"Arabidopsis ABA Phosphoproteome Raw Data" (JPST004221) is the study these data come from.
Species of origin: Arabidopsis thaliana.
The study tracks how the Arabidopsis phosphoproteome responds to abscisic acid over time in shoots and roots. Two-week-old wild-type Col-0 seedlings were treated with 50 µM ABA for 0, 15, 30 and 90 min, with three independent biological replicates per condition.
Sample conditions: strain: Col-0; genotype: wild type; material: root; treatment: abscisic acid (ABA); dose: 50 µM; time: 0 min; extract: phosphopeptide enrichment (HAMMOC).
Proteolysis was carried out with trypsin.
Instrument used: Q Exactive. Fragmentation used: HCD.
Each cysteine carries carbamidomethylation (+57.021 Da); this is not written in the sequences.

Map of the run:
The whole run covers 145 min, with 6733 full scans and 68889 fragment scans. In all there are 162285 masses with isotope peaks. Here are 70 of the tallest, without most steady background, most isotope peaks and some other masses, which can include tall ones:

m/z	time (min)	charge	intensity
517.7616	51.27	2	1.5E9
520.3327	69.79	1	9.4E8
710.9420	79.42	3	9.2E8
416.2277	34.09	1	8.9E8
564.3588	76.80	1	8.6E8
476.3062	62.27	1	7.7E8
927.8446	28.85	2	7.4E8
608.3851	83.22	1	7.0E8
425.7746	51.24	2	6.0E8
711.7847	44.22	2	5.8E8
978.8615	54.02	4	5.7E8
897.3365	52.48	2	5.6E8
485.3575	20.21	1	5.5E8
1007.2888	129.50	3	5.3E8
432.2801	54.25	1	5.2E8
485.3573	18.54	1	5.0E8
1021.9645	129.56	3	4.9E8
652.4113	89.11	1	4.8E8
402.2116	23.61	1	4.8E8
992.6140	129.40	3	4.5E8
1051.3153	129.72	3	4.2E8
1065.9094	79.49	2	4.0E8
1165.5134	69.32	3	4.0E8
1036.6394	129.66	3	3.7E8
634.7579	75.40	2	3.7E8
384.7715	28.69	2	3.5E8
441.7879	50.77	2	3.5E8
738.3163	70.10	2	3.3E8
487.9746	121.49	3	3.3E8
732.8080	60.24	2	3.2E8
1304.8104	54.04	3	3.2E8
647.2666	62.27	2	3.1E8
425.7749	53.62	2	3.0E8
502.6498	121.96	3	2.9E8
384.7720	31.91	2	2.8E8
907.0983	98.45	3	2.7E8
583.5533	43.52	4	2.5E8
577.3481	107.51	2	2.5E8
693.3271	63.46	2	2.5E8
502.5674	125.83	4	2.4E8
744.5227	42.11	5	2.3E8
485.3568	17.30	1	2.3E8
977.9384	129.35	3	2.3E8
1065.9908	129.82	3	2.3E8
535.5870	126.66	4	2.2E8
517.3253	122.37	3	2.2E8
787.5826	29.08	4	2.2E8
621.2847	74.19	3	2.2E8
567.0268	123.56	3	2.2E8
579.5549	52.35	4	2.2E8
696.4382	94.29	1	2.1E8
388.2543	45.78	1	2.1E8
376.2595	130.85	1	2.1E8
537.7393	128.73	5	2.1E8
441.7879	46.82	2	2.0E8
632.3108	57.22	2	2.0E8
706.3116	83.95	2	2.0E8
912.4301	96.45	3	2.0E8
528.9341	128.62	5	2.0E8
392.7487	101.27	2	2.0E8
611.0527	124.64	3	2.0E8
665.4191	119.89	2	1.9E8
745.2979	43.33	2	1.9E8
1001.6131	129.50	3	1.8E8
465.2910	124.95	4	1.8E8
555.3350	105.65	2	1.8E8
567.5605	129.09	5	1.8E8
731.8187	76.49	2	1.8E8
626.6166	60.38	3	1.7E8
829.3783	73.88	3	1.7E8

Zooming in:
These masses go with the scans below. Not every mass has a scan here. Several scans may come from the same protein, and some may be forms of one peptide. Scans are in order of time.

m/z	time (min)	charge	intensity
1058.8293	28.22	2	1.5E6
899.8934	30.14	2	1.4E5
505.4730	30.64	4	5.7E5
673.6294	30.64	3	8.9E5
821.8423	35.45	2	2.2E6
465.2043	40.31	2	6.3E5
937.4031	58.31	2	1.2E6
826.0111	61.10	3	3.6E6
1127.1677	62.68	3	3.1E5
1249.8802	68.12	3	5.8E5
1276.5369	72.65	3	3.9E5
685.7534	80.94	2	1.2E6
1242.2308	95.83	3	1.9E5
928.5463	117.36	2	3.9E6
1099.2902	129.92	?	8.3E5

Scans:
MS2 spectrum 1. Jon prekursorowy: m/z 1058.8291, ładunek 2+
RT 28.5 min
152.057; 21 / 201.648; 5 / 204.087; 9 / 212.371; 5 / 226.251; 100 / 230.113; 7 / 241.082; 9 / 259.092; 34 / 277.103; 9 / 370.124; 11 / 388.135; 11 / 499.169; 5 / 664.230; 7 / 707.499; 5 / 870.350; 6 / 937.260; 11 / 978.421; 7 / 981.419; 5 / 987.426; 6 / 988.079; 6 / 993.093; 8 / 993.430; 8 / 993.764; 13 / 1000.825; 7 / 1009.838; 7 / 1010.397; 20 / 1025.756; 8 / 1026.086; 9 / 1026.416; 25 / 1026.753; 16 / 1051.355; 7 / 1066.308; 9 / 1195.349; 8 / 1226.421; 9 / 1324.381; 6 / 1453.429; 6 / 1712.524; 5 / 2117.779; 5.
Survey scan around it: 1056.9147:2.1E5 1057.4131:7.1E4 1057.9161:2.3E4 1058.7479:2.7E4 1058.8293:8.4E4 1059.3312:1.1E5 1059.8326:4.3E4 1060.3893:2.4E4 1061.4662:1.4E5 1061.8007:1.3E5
Assignment: SKES[Phospho]S[Phospho]EEEEEEEEEEE
Probability: 0.50
Runners-up: S[Phospho]KESS[Phospho]EEEEEEEEEEE - 0.20; S[Phospho]KES[Phospho]SEEEEEEEEEEE - 0.20
Localization is not certain.
From: HEAT repeat-containing protein (ESP4, Q9M033)
Identified fragments for the leading candidate: y2 277.103, y5 664.230, y8 1051.355, b7 937.260, b8 1066.308, b9 1195.349, b10 1324.381, b11 1453.429, y2-H2O 259.092, y3-H2O 388.135, b10-H3PO4 1226.421, precursor-H3PO4++ 1009.838

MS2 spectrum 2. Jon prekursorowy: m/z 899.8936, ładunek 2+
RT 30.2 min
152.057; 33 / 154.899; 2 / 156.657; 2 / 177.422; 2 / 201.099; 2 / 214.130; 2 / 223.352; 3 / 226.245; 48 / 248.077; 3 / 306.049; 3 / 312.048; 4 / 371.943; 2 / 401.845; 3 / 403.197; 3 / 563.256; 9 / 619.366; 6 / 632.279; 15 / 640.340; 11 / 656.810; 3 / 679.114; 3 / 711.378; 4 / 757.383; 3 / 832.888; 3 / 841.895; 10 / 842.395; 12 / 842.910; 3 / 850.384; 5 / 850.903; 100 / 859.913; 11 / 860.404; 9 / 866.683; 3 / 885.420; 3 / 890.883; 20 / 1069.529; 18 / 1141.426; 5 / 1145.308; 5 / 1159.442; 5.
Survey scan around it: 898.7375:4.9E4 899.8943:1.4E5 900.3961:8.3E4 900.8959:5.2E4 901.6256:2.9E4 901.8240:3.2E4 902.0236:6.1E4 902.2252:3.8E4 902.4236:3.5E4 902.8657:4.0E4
Assignment: RGFSDS[Phospho]PSSSAPPPSSR
Probability: 0.90
From: mRNA cap guanine-N(7) methyltransferase 1 (At3g20650, Q9LHQ7)
Identified fragments: y6 640.340, y7 711.378, y11 1069.529, b2 214.130, b5 563.256, b11 1159.442, b6-H3PO4 632.279, b11-H2O 1141.426, precursor-H3PO4++ 850.903, precursor-H2O++ 890.883

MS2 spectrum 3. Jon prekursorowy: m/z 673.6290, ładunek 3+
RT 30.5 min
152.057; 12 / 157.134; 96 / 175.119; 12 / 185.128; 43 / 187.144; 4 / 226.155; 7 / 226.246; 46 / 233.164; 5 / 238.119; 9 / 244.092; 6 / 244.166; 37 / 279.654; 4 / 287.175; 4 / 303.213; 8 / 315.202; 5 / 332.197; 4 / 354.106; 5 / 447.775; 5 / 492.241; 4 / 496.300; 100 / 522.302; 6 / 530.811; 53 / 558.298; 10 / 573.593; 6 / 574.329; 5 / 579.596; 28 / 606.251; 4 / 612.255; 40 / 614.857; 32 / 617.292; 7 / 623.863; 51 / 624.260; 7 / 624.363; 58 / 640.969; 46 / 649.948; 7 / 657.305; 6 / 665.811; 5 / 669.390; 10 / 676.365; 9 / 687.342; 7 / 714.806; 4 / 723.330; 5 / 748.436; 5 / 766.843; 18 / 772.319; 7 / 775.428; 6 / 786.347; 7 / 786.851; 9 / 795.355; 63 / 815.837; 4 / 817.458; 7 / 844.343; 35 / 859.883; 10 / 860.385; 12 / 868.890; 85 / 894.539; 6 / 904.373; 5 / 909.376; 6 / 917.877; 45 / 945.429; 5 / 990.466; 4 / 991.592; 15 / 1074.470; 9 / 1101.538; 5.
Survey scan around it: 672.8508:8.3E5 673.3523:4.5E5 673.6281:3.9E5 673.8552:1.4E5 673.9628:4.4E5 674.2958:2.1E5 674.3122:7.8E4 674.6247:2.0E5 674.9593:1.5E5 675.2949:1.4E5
Assignment: ALFGSDQKEEEEGS[Phospho]EKR
Probability: 0.99
From: Zinc finger CCCH domain-containing protein 67 (At5g63260, Q5RJC5)
Identified fragments: y1 175.119, y2 303.213, y11++ 714.806, y12++ 772.319, y13++ 815.837, y14++ 844.343, y15++ 917.877, y15+++ 612.255, y16+++ 649.948, b2 185.128, b3 332.197, y5-H3PO4 558.298, y5-H3PO4++ 279.654, y6-H3PO4 687.342, y8-H3PO4 945.429, y9-H3PO4 1074.470, y11-H3PO4++ 665.811, y12-H3PO4++ 723.330, y13-H3PO4++ 766.843, y14-H3PO4++ 795.355, y15-H3PO4++ 868.890, a2 157.134, precursor-H3PO4+++ 640.969, internal-DQ 244.092

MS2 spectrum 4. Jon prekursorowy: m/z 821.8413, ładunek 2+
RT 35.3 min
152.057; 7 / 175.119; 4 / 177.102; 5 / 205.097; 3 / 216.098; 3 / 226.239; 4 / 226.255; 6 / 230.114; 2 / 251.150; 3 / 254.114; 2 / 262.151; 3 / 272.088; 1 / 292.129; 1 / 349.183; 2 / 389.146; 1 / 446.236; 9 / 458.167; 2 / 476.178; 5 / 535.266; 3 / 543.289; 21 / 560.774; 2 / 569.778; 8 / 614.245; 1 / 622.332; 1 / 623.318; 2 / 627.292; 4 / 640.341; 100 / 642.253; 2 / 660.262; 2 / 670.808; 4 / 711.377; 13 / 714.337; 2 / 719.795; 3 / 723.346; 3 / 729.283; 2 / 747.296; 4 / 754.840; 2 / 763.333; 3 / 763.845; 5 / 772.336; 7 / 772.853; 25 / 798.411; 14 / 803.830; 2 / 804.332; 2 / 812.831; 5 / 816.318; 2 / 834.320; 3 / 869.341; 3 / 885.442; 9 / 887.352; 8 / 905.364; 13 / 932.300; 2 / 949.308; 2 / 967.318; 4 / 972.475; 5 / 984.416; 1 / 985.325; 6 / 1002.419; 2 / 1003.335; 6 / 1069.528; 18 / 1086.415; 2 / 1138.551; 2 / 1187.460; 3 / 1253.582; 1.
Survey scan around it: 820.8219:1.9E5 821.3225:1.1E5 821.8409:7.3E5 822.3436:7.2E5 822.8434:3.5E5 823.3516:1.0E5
Compared with scan 2, this peptide measures about 156.10 Da lighter. The peaks in common include scan 2's y6, y7 and y11. Moved by the same mass: scan 2's b11 to 1003.335 (b10 here).
Assignment: GFSDS[Phospho]PSSSAPPPSSR
Probability: 0.99
From: mRNA cap guanine-N(7) methyltransferase 1 (At3g20650, Q9LHQ7)
Identified fragments: y1 175.119, y2 262.151, y3 349.183, y4 446.236, y5 543.289, y6 640.341, y7 711.377, y8 798.411, y9 885.442, y10 972.475, y11 1069.528, y11++ 535.266, y14++ 719.795, b2 205.097, b3 292.129, b9 932.300, b10 1003.335, y6-H2O 622.332, y6-NH3 623.318, y12-H3PO4 1138.551, y12-H3PO4++ 569.778, y13-H3PO4 1253.582, y13-H3PO4++ 627.292, y14-H3PO4++ 670.808, b4-H2O 389.146, b5-H3PO4 476.178, b7-H3PO4 660.262, b8-H3PO4 747.296, b9-H3PO4 834.320, b10-H3PO4 905.364, b10-H2O 985.325, b11-H3PO4 1002.419, a2 177.102, precursor-H3PO4++ 772.853, precursor-H2O++ 812.831

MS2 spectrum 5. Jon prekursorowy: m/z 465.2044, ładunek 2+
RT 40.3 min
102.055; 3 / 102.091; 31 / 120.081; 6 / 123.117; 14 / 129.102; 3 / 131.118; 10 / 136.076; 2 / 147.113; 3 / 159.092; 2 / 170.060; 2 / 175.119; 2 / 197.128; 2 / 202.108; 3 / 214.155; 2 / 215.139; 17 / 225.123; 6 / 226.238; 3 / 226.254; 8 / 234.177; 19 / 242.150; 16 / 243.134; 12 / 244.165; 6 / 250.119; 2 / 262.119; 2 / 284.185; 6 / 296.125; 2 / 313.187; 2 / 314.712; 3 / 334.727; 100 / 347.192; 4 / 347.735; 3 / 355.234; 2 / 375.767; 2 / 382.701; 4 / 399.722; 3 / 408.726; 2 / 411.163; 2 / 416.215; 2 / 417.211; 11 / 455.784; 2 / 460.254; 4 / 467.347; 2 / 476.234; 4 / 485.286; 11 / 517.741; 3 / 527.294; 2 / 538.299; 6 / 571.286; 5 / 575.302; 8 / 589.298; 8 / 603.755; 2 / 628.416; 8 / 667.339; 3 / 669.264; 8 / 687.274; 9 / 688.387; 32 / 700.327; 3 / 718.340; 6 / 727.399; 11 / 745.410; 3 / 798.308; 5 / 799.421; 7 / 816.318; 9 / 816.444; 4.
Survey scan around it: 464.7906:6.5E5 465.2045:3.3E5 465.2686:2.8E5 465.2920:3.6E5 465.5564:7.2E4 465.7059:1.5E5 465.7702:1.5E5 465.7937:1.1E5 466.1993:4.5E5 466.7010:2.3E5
Assignment: LEEFS[Phospho]PK
Probability: 0.99
From: HEAT repeat-containing protein (ESP4, Q9M033)
Identified fragments: y1 147.113, y2 244.165, y3 411.163, y5 687.274, y6 816.318, b2 243.134, y1-H2O 129.102, y3-H3PO4 313.187, y4-H3PO4 460.254, y5-H3PO4 589.298, y5-H2O 669.264, y6-H3PO4 718.340, y6-H2O 798.308, b2-H2O 225.123, a2 215.139, precursor-H3PO4++ 416.215, imm E 102.055, imm F 120.081

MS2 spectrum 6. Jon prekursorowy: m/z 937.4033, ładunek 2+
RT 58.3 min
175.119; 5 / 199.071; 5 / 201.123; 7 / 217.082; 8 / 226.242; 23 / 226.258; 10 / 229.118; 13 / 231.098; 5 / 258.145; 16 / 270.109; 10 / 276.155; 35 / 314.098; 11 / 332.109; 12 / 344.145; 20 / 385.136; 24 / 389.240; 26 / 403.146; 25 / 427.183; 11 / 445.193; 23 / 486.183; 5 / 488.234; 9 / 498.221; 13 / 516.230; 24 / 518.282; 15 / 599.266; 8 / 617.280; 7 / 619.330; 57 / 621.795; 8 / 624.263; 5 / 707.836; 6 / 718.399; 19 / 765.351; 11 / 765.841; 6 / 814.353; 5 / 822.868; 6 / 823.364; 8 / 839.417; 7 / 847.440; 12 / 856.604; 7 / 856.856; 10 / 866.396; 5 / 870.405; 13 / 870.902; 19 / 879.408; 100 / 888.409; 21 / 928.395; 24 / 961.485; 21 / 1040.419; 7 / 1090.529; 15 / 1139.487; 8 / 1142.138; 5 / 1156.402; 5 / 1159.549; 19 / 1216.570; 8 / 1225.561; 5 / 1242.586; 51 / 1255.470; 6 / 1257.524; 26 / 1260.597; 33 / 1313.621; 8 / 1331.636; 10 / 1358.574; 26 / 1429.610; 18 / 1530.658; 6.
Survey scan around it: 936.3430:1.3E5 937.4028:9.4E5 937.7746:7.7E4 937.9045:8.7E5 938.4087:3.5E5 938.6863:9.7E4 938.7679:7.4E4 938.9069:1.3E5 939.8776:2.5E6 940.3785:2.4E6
Assignment: IDDTATS[Phospho]ENEVTEIEK
Probability: 0.99
From: HEAT repeat-containing protein (ESP4, Q9M033)
Identified fragments: y2 276.155, y3 389.240, y4 518.282, y5 619.330, y6 718.399, y7 847.440, y8 961.485, y9 1090.529, y10 1257.524, y11 1358.574, y12 1429.610, y13 1530.658, b2 229.118, b3 344.145, b4 445.193, b5 516.230, b6 617.280, b10 1156.402, b11 1255.470, y2-H2O 258.145, y10-H3PO4 1159.549, y11-H3PO4 1260.597, y12-H3PO4 1331.636, b4-H2O 427.183, b5-H2O 498.221, b6-H2O 599.266, a2 201.123, a5 488.234, precursor-H3PO4++ 888.409, precursor-H2O++ 928.395, internal-DT-H2O 199.071, internal-DT 217.082, internal-TE 231.098, internal-DDT-H2O 314.098, internal-DDT 332.109, internal-DDTA 403.146

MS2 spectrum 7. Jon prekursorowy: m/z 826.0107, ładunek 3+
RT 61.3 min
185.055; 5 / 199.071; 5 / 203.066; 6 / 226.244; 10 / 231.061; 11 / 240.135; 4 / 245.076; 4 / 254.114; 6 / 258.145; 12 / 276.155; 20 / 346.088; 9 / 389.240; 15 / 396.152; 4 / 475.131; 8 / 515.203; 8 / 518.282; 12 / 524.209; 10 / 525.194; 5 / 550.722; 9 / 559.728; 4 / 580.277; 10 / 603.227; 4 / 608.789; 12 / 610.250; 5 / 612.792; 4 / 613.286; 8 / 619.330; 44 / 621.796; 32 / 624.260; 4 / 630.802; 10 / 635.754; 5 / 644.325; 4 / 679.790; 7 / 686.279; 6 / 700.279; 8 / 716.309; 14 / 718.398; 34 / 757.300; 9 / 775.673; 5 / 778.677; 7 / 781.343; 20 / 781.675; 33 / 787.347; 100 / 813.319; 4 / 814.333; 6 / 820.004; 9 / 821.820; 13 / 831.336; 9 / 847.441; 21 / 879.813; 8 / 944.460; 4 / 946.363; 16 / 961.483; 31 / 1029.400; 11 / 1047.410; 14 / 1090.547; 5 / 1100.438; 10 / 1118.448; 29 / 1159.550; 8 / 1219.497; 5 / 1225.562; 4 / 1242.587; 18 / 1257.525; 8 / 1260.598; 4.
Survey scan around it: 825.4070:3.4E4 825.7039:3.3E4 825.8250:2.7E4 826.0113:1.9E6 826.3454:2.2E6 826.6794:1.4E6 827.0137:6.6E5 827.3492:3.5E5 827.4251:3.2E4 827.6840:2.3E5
Against scan 6, the neutral mass is about 602.22 Da heavier. The peaks in common include that scan's y2, y3, y4, y5, y6, y7, y8 and y10. Shifted by that mass: scan 6's b2 to 831.336 (b7 here), b3 to 946.363 (b8 here), b4 to 1047.410 (b9 here), b5 to 1118.448 (b10 here), b6 to 1219.497 (b11 here).
Assignment: DDDEKIDDTATS[Phospho]ENEVTEIEK
Probability: 0.99
From: HEAT repeat-containing protein (ESP4, Q9M033)
Identified fragments: y2 276.155, y3 389.240, y4 518.282, y5 619.330, y6 718.398, y7 847.441, y8 961.483, y10 1257.525, y11++ 679.790, b2 231.061, b3 346.088, b4 475.131, b5 603.227, b6 716.309, b7 831.336, b8 946.363, b9 1047.410, b9++ 524.209, b10 1118.448, b10++ 559.728, b11 1219.497, b11++ 610.250, b15++ 879.813, y2-H2O 258.145, y8-NH3 944.460, y10-H3PO4 1159.550, y10-H3PO4++ 580.277, y11-H3PO4 1260.598, y11-H3PO4++ 630.802, y14-H2O++ 814.333, b7-H2O 813.319, b9-H2O 1029.400, b9-H2O++ 515.203, b10-H2O 1100.438, b10-H2O++ 550.722, a2 203.066, precursor-H2O+++ 820.004, internal-DE 245.076

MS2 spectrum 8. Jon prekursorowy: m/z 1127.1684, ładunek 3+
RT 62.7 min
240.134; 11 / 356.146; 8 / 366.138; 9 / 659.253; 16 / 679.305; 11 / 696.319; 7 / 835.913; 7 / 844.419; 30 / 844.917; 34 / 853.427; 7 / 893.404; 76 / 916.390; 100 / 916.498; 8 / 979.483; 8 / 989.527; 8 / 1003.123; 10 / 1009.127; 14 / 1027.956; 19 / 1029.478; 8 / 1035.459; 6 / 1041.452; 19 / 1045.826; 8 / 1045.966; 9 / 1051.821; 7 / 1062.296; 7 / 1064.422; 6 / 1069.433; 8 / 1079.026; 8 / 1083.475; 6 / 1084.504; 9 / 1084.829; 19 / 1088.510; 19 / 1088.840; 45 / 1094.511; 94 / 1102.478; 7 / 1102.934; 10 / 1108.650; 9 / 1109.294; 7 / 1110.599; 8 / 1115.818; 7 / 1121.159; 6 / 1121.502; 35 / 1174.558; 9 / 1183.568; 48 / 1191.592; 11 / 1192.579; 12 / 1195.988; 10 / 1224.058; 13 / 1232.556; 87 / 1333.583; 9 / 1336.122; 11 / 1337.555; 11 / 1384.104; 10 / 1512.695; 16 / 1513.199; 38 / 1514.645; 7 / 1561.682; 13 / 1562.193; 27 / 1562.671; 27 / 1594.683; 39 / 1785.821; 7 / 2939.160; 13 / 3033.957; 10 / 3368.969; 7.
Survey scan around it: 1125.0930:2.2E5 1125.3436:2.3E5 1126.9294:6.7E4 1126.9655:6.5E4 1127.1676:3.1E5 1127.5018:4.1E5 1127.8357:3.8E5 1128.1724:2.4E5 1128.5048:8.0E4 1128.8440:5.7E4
Assignment: [Acetyl]-SKPEETSDPNPTGPDPS[Phospho]RSSSDEVTVTVADR
Probability: 0.45
Runners-up: [Acetyl]-SKPEETSDPNPTGPDPSRSS[Phospho]SDEVTVTVADR - 0.25; [Acetyl]-SKPEETSDPNPTGPDPSRS[Phospho]SSDEVTVTVADR - 0.20
Localization is not certain.
From: Zinc finger CCCH domain-containing protein 67 (At5g63260, Q5RJC5)
Identified fragments for the leading candidate: y9 989.527, y11 1191.592, y16 1785.821, y16++ 893.404, y19++ 1027.956, y23++ 1232.556, y25++ 1333.583, y26++ 1384.104, y29++ 1561.682, y29+++ 1041.452, b8 916.390, b15 1594.683, b22++ 1195.988, y11-NH3 1174.558, y16-H3PO4++ 844.419, y23-H3PO4++ 1183.568, y29-H3PO4++ 1512.695, b2-H2O 240.134, b6-H2O 696.319, b20-H3PO4++ 1045.966, precursor-H3PO4+++ 1094.511, precursor-H2O+++ 1121.159, precursor-NH3+++ 1121.502, internal-PEE 356.146, internal-PEETSD 659.253, y16-H3PO4++ 13C 844.917, y29-H3PO4++ 13C 1513.199, y29++ 13C 1562.193

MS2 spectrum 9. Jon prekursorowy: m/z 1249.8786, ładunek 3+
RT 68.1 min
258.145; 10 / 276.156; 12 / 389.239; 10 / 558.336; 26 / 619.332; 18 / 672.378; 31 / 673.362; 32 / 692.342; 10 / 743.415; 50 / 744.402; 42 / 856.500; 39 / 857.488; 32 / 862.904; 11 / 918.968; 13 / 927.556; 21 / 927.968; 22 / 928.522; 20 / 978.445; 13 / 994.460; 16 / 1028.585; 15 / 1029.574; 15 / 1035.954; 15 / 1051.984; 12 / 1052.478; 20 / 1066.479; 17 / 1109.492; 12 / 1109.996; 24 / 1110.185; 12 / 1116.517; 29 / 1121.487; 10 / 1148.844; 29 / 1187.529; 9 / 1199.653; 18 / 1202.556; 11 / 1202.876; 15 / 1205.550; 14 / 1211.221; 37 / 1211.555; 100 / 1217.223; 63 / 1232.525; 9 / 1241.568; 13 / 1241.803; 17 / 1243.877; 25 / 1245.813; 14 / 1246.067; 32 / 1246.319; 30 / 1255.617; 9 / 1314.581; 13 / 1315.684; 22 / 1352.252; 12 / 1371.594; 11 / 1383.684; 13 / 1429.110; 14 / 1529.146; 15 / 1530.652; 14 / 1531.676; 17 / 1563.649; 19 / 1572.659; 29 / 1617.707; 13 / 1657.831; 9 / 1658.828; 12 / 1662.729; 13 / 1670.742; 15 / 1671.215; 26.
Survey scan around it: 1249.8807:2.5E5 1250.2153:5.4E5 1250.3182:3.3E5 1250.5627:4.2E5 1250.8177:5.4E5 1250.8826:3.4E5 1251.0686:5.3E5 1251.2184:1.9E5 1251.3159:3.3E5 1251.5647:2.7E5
Relative to scan 7, this peptide measures about 1271.60 Da heavier. The peaks in common include that scan's y2, y3 and y5. Shifted by that mass, divided by the ion's charge: scan 7's b3 to 1617.707 (b15 here), b11++ to 1246.067 (b23++ here).
Assignment: TSDPQASSQTLRDDDEKIDDTATS[Phospho]ENEVTEIEK
Probability: 0.65
Runners-up: TSDPQASSQTLRDDDEKIDDTAT[Phospho]SENEVTEIEK - 0.15; TSDPQASSQTLRDDDEKIDDT[Phospho]ATSENEVTEIEK - 0.05
Localization is not certain.
From: HEAT repeat-containing protein (ESP4, Q9M033)
Identified fragments for the leading candidate: y2 276.156, y3 389.239, y5 619.332, y13 1530.652, y30+++ 1148.844, b11 1116.517, b15 1617.707, b18++ 994.460, b19++ 1051.984, b20++ 1109.492, b23++ 1246.067, y2-H2O 258.145, y15-H3PO4 1662.729, b30-H2O++ 1671.215, precursor-H3PO4+++ 1217.223, precursor-H2O+++ 1243.877, b19++ 13C 1052.478, b20++ 13C 1109.996

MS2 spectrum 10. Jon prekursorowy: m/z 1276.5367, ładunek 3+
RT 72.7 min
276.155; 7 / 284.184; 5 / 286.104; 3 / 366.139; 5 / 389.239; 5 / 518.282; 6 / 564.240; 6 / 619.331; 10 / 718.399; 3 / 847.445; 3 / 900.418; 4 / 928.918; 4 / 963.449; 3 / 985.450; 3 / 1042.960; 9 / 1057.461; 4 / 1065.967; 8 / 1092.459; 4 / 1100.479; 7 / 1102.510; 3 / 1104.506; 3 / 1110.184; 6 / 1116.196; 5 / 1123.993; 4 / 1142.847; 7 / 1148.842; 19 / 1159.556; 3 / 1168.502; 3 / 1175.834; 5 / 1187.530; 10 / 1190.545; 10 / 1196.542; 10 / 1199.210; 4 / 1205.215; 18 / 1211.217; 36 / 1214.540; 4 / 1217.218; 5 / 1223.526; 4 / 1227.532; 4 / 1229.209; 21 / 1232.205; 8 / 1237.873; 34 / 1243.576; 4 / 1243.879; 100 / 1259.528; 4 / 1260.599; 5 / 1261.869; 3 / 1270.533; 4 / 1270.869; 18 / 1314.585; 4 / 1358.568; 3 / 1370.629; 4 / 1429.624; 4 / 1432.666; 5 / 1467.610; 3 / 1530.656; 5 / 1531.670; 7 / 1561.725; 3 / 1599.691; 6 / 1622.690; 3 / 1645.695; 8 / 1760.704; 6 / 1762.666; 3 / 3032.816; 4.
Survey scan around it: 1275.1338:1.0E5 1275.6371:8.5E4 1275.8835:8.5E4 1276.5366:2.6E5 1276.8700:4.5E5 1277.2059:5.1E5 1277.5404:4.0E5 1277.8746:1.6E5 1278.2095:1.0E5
Assignment: TS[Phospho]DPQASSQTLRDDDEKIDDTATS[Phospho]ENEVTEIEK
Probability: 0.40
Runners-up: T[Phospho]SDPQASSQTLRDDDEKIDDTATS[Phospho]ENEVTEIEK - 0.15; TSDPQAS[Phospho]SQTLRDDDEKIDDTATS[Phospho]ENEVTEIEK - 0.15; TSDPQASS[Phospho]QTLRDDDEKIDDTATS[Phospho]ENEVTEIEK - 0.10
Localization is not certain.
From: HEAT repeat-containing protein (ESP4, Q9M033)
Identified fragments for the leading candidate: y2 276.155, y3 389.239, y4 518.282, y5 619.331, y6 718.399, y7 847.445, y11 1358.568, y12 1429.624, y13 1530.656, y14 1645.695, y15 1760.704, y18++ 1065.967, y30+++ 1148.842, b13 1467.610, y10-H3PO4 1159.556, y11-H3PO4 1260.599, y13-H3PO4 1432.666, y18-NH3++ 1057.461, b3-H3PO4 286.104, b15-H3PO4 1599.691, b17-H3PO4++ 928.918, b18-H3PO4++ 985.450, b19-H3PO4++ 1042.960, b20-H3PO4++ 1100.479, precursor-H3PO4+++ 1243.879, precursor-H2O+++ 1270.533, precursor-NH3+++ 1270.869, y13 13C 1531.670

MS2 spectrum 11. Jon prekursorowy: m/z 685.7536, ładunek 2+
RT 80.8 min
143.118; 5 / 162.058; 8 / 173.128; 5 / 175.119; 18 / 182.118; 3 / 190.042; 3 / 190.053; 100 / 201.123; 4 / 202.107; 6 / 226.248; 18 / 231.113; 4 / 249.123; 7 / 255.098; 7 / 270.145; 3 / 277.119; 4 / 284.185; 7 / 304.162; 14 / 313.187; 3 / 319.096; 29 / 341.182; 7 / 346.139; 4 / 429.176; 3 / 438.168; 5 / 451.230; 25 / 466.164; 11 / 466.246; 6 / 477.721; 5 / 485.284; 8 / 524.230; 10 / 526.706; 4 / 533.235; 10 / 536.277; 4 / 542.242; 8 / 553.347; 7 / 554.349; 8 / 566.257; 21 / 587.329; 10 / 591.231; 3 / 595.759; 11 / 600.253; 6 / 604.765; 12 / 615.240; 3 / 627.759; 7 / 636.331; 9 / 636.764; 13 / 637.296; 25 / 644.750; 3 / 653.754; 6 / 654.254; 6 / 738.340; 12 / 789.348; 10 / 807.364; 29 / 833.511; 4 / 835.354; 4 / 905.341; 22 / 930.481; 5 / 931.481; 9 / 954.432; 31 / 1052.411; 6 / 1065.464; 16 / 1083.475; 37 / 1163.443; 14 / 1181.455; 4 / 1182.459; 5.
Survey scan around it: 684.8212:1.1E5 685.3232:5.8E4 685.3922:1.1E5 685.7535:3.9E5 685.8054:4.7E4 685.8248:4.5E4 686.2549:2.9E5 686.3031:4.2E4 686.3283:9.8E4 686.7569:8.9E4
Assignment: [Acetyl]-M[Oxidation]EFS[Phospho]TADFER
Probability: 0.98
From: Mitochondrial import receptor subunit TOM20-2 (TOM20-2, P82873)
Identified fragments: y1 175.119, y2 304.162, y3 451.230, y4 566.257, y5 637.296, y6 738.340, y7 905.341, y8 1052.411, y8++ 526.706, y9 1181.455, y9++ 591.231, b1 190.053, b2 319.096, b3 466.164, y7-H3PO4 807.364, y8-H3PO4 954.432, y8-H3PO4++ 477.721, y9-H3PO4 1083.475, y9-H2O 1163.443, y9-H3PO4++ 542.242, b2-CH4SO 255.098, a1 162.058, a3 438.168, precursor-H3PO4++ 636.764, precursor-CH4SO++ 653.754, internal-EF-CO 249.123, internal-EF 277.119, precursor-CH4SO++ 13C 654.254, y9 13C 1182.459

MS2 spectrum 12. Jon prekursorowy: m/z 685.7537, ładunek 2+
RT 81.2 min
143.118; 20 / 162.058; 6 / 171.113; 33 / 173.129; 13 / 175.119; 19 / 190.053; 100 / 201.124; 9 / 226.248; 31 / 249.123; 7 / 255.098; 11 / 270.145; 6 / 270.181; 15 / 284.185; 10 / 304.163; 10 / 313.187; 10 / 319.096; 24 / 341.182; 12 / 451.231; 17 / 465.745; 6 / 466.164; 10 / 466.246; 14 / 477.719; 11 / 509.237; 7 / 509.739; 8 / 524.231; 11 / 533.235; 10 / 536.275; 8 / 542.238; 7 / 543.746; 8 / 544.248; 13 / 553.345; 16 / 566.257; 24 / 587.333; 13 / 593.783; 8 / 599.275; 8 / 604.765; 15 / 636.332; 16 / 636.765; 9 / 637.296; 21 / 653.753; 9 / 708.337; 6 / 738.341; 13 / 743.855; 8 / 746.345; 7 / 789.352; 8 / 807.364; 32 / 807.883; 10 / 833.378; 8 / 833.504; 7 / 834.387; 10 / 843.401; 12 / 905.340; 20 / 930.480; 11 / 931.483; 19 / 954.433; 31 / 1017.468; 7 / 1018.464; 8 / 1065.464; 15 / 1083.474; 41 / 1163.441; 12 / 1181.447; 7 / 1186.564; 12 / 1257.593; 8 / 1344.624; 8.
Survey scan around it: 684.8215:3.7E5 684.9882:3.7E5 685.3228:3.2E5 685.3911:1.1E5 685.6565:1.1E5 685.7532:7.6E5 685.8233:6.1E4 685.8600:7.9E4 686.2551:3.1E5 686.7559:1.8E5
Same precursor as scan 11 and at about the same time. The peaks in common include that scan's y1, y2, y3, y4, y5, y6, y7 and y9.
Assignment: [Acetyl]-M[Oxidation]EFS[Phospho]TADFER
Probability: 0.98
From: Mitochondrial import receptor subunit TOM20-2 (TOM20-2, P82873)
Identified fragments: y1 175.119, y2 304.163, y3 451.231, y4 566.257, y5 637.296, y6 738.341, y7 905.340, y9 1181.447, b1 190.053, b2 319.096, b3 466.164, y7-H3PO4 807.364, y8-H3PO4 954.433, y8-H3PO4++ 477.719, y9-H3PO4 1083.474, y9-H2O 1163.441, y9-H3PO4++ 542.238, b2-CH4SO 255.098, a1 162.058, precursor-H3PO4++ 636.765, precursor-CH4SO++ 653.753

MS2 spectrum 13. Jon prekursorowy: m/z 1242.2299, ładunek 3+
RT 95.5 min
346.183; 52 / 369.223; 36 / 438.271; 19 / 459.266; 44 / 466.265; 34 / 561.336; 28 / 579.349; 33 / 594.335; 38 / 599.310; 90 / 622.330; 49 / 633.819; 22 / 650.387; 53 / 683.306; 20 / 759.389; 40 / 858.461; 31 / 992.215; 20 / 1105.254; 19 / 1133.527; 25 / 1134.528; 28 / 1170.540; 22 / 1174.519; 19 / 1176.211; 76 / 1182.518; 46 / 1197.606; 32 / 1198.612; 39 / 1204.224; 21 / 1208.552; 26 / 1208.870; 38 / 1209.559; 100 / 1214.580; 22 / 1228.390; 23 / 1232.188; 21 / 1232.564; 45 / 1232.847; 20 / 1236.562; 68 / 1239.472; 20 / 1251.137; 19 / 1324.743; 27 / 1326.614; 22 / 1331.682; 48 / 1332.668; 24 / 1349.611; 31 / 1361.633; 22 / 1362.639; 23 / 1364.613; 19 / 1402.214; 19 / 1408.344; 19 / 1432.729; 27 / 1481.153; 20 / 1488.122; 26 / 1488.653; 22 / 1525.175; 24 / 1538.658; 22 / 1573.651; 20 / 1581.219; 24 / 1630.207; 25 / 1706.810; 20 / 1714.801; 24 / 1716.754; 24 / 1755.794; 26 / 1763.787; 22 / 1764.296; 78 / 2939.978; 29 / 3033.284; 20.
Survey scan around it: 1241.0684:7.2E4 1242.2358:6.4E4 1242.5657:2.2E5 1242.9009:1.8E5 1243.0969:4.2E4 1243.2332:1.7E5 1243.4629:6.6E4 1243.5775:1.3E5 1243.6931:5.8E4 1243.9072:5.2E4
Assignment: TPPGLLATCDTSFPENEESNTVS[Phospho]PQNVHYIGNR
Probability: 0.90
From: HEAT repeat-containing protein (ESP4, Q9M033)
Identified fragments: y3 346.183, y4 459.266, y5 622.330, y6 759.389, y7 858.461, y10 1197.606, y10++ 599.310, y11 1364.613, y20++ 1182.518, y27++ 1573.651, y28++ 1630.207, y31++ 1763.787, b5 466.265, b6 579.349, b7 650.387, b12 1214.580, b13 1361.633, y11-H3PO4++ 633.819, y20-H3PO4++ 1133.527, y28-H3PO4++ 1581.219, y31-H3PO4++ 1714.801, b6-H2O 561.336, a5 438.271, precursor-H3PO4+++ 1209.559, precursor-NH3+++ 1236.562, y10 13C 1198.612, b13 13C 1362.639, y31++ 13C 1764.296

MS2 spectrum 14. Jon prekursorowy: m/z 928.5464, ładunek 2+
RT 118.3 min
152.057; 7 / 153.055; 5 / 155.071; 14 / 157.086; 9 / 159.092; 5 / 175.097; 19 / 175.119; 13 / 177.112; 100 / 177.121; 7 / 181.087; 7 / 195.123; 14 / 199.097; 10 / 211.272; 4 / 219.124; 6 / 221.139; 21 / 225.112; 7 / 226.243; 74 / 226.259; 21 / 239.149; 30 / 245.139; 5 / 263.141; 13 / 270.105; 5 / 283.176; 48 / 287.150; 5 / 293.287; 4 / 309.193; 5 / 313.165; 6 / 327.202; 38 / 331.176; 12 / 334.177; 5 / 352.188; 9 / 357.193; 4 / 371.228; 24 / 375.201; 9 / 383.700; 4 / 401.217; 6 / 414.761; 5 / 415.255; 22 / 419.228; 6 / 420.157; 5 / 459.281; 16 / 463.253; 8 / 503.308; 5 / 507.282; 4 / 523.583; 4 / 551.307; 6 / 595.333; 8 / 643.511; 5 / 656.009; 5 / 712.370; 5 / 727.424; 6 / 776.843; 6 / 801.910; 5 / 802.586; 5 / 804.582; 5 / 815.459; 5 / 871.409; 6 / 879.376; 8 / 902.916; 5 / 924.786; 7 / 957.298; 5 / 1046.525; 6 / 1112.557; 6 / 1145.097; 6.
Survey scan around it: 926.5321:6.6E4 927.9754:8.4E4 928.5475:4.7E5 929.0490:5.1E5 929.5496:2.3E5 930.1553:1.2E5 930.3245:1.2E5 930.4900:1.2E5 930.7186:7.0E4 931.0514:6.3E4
Assignment: no reliable match

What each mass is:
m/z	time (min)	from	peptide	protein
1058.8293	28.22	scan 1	SKES[Phospho]S[Phospho]EEEEEEEEEEE (site uncertain)	ESP4
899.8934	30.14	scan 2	RGFSDS[Phospho]PSSSAPPPSSR	At3g20650
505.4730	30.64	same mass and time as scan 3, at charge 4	ALFGSDQKEEEEGS[Phospho]EKR	At5g63260
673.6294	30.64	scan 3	ALFGSDQKEEEEGS[Phospho]EKR	At5g63260
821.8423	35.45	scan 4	GFSDS[Phospho]PSSSAPPPSSR	At3g20650
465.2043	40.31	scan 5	LEEFS[Phospho]PK	ESP4
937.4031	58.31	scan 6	IDDTATS[Phospho]ENEVTEIEK	ESP4
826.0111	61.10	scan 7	DDDEKIDDTATS[Phospho]ENEVTEIEK	ESP4
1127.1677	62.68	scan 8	[Acetyl]-SKPEETSDPNPTGPDPS[Phospho]RSSSDEVTVTVADR (site uncertain)	At5g63260
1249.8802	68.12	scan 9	TSDPQASSQTLRDDDEKIDDTATS[Phospho]ENEVTEIEK (site uncertain)	ESP4
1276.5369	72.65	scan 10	TS[Phospho]DPQASSQTLRDDDEKIDDTATS[Phospho]ENEVTEIEK (site uncertain)	ESP4
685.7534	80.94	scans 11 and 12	[Acetyl]-M[Oxidation]EFS[Phospho]TADFER	TOM20-2
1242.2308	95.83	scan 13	TPPGLLATCDTSFPENEESNTVS[Phospho]PQNVHYIGNR	ESP4
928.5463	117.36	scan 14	unlabelled	-
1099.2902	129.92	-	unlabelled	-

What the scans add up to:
- Scans 1, 5, 6, 7, 9, 10 and 13: 6 peptides of HEAT repeat-containing protein (ESP4, Q9M033). These scans cover residues 538-570, 627-633 and 1419-1467 of its 1467 residues.
- Scans 2 and 4: 2 peptides of mRNA cap guanine-N(7) methyltransferase 1 (At3g20650, Q9LHQ7). These scans cover residues 3-19 of its 370 residues.
- Scans 3 and 8: 2 peptides of Zinc finger CCCH domain-containing protein 67 (At5g63260, Q5RJC5). These scans cover residues 2-32 and 77-93 of its 435 residues.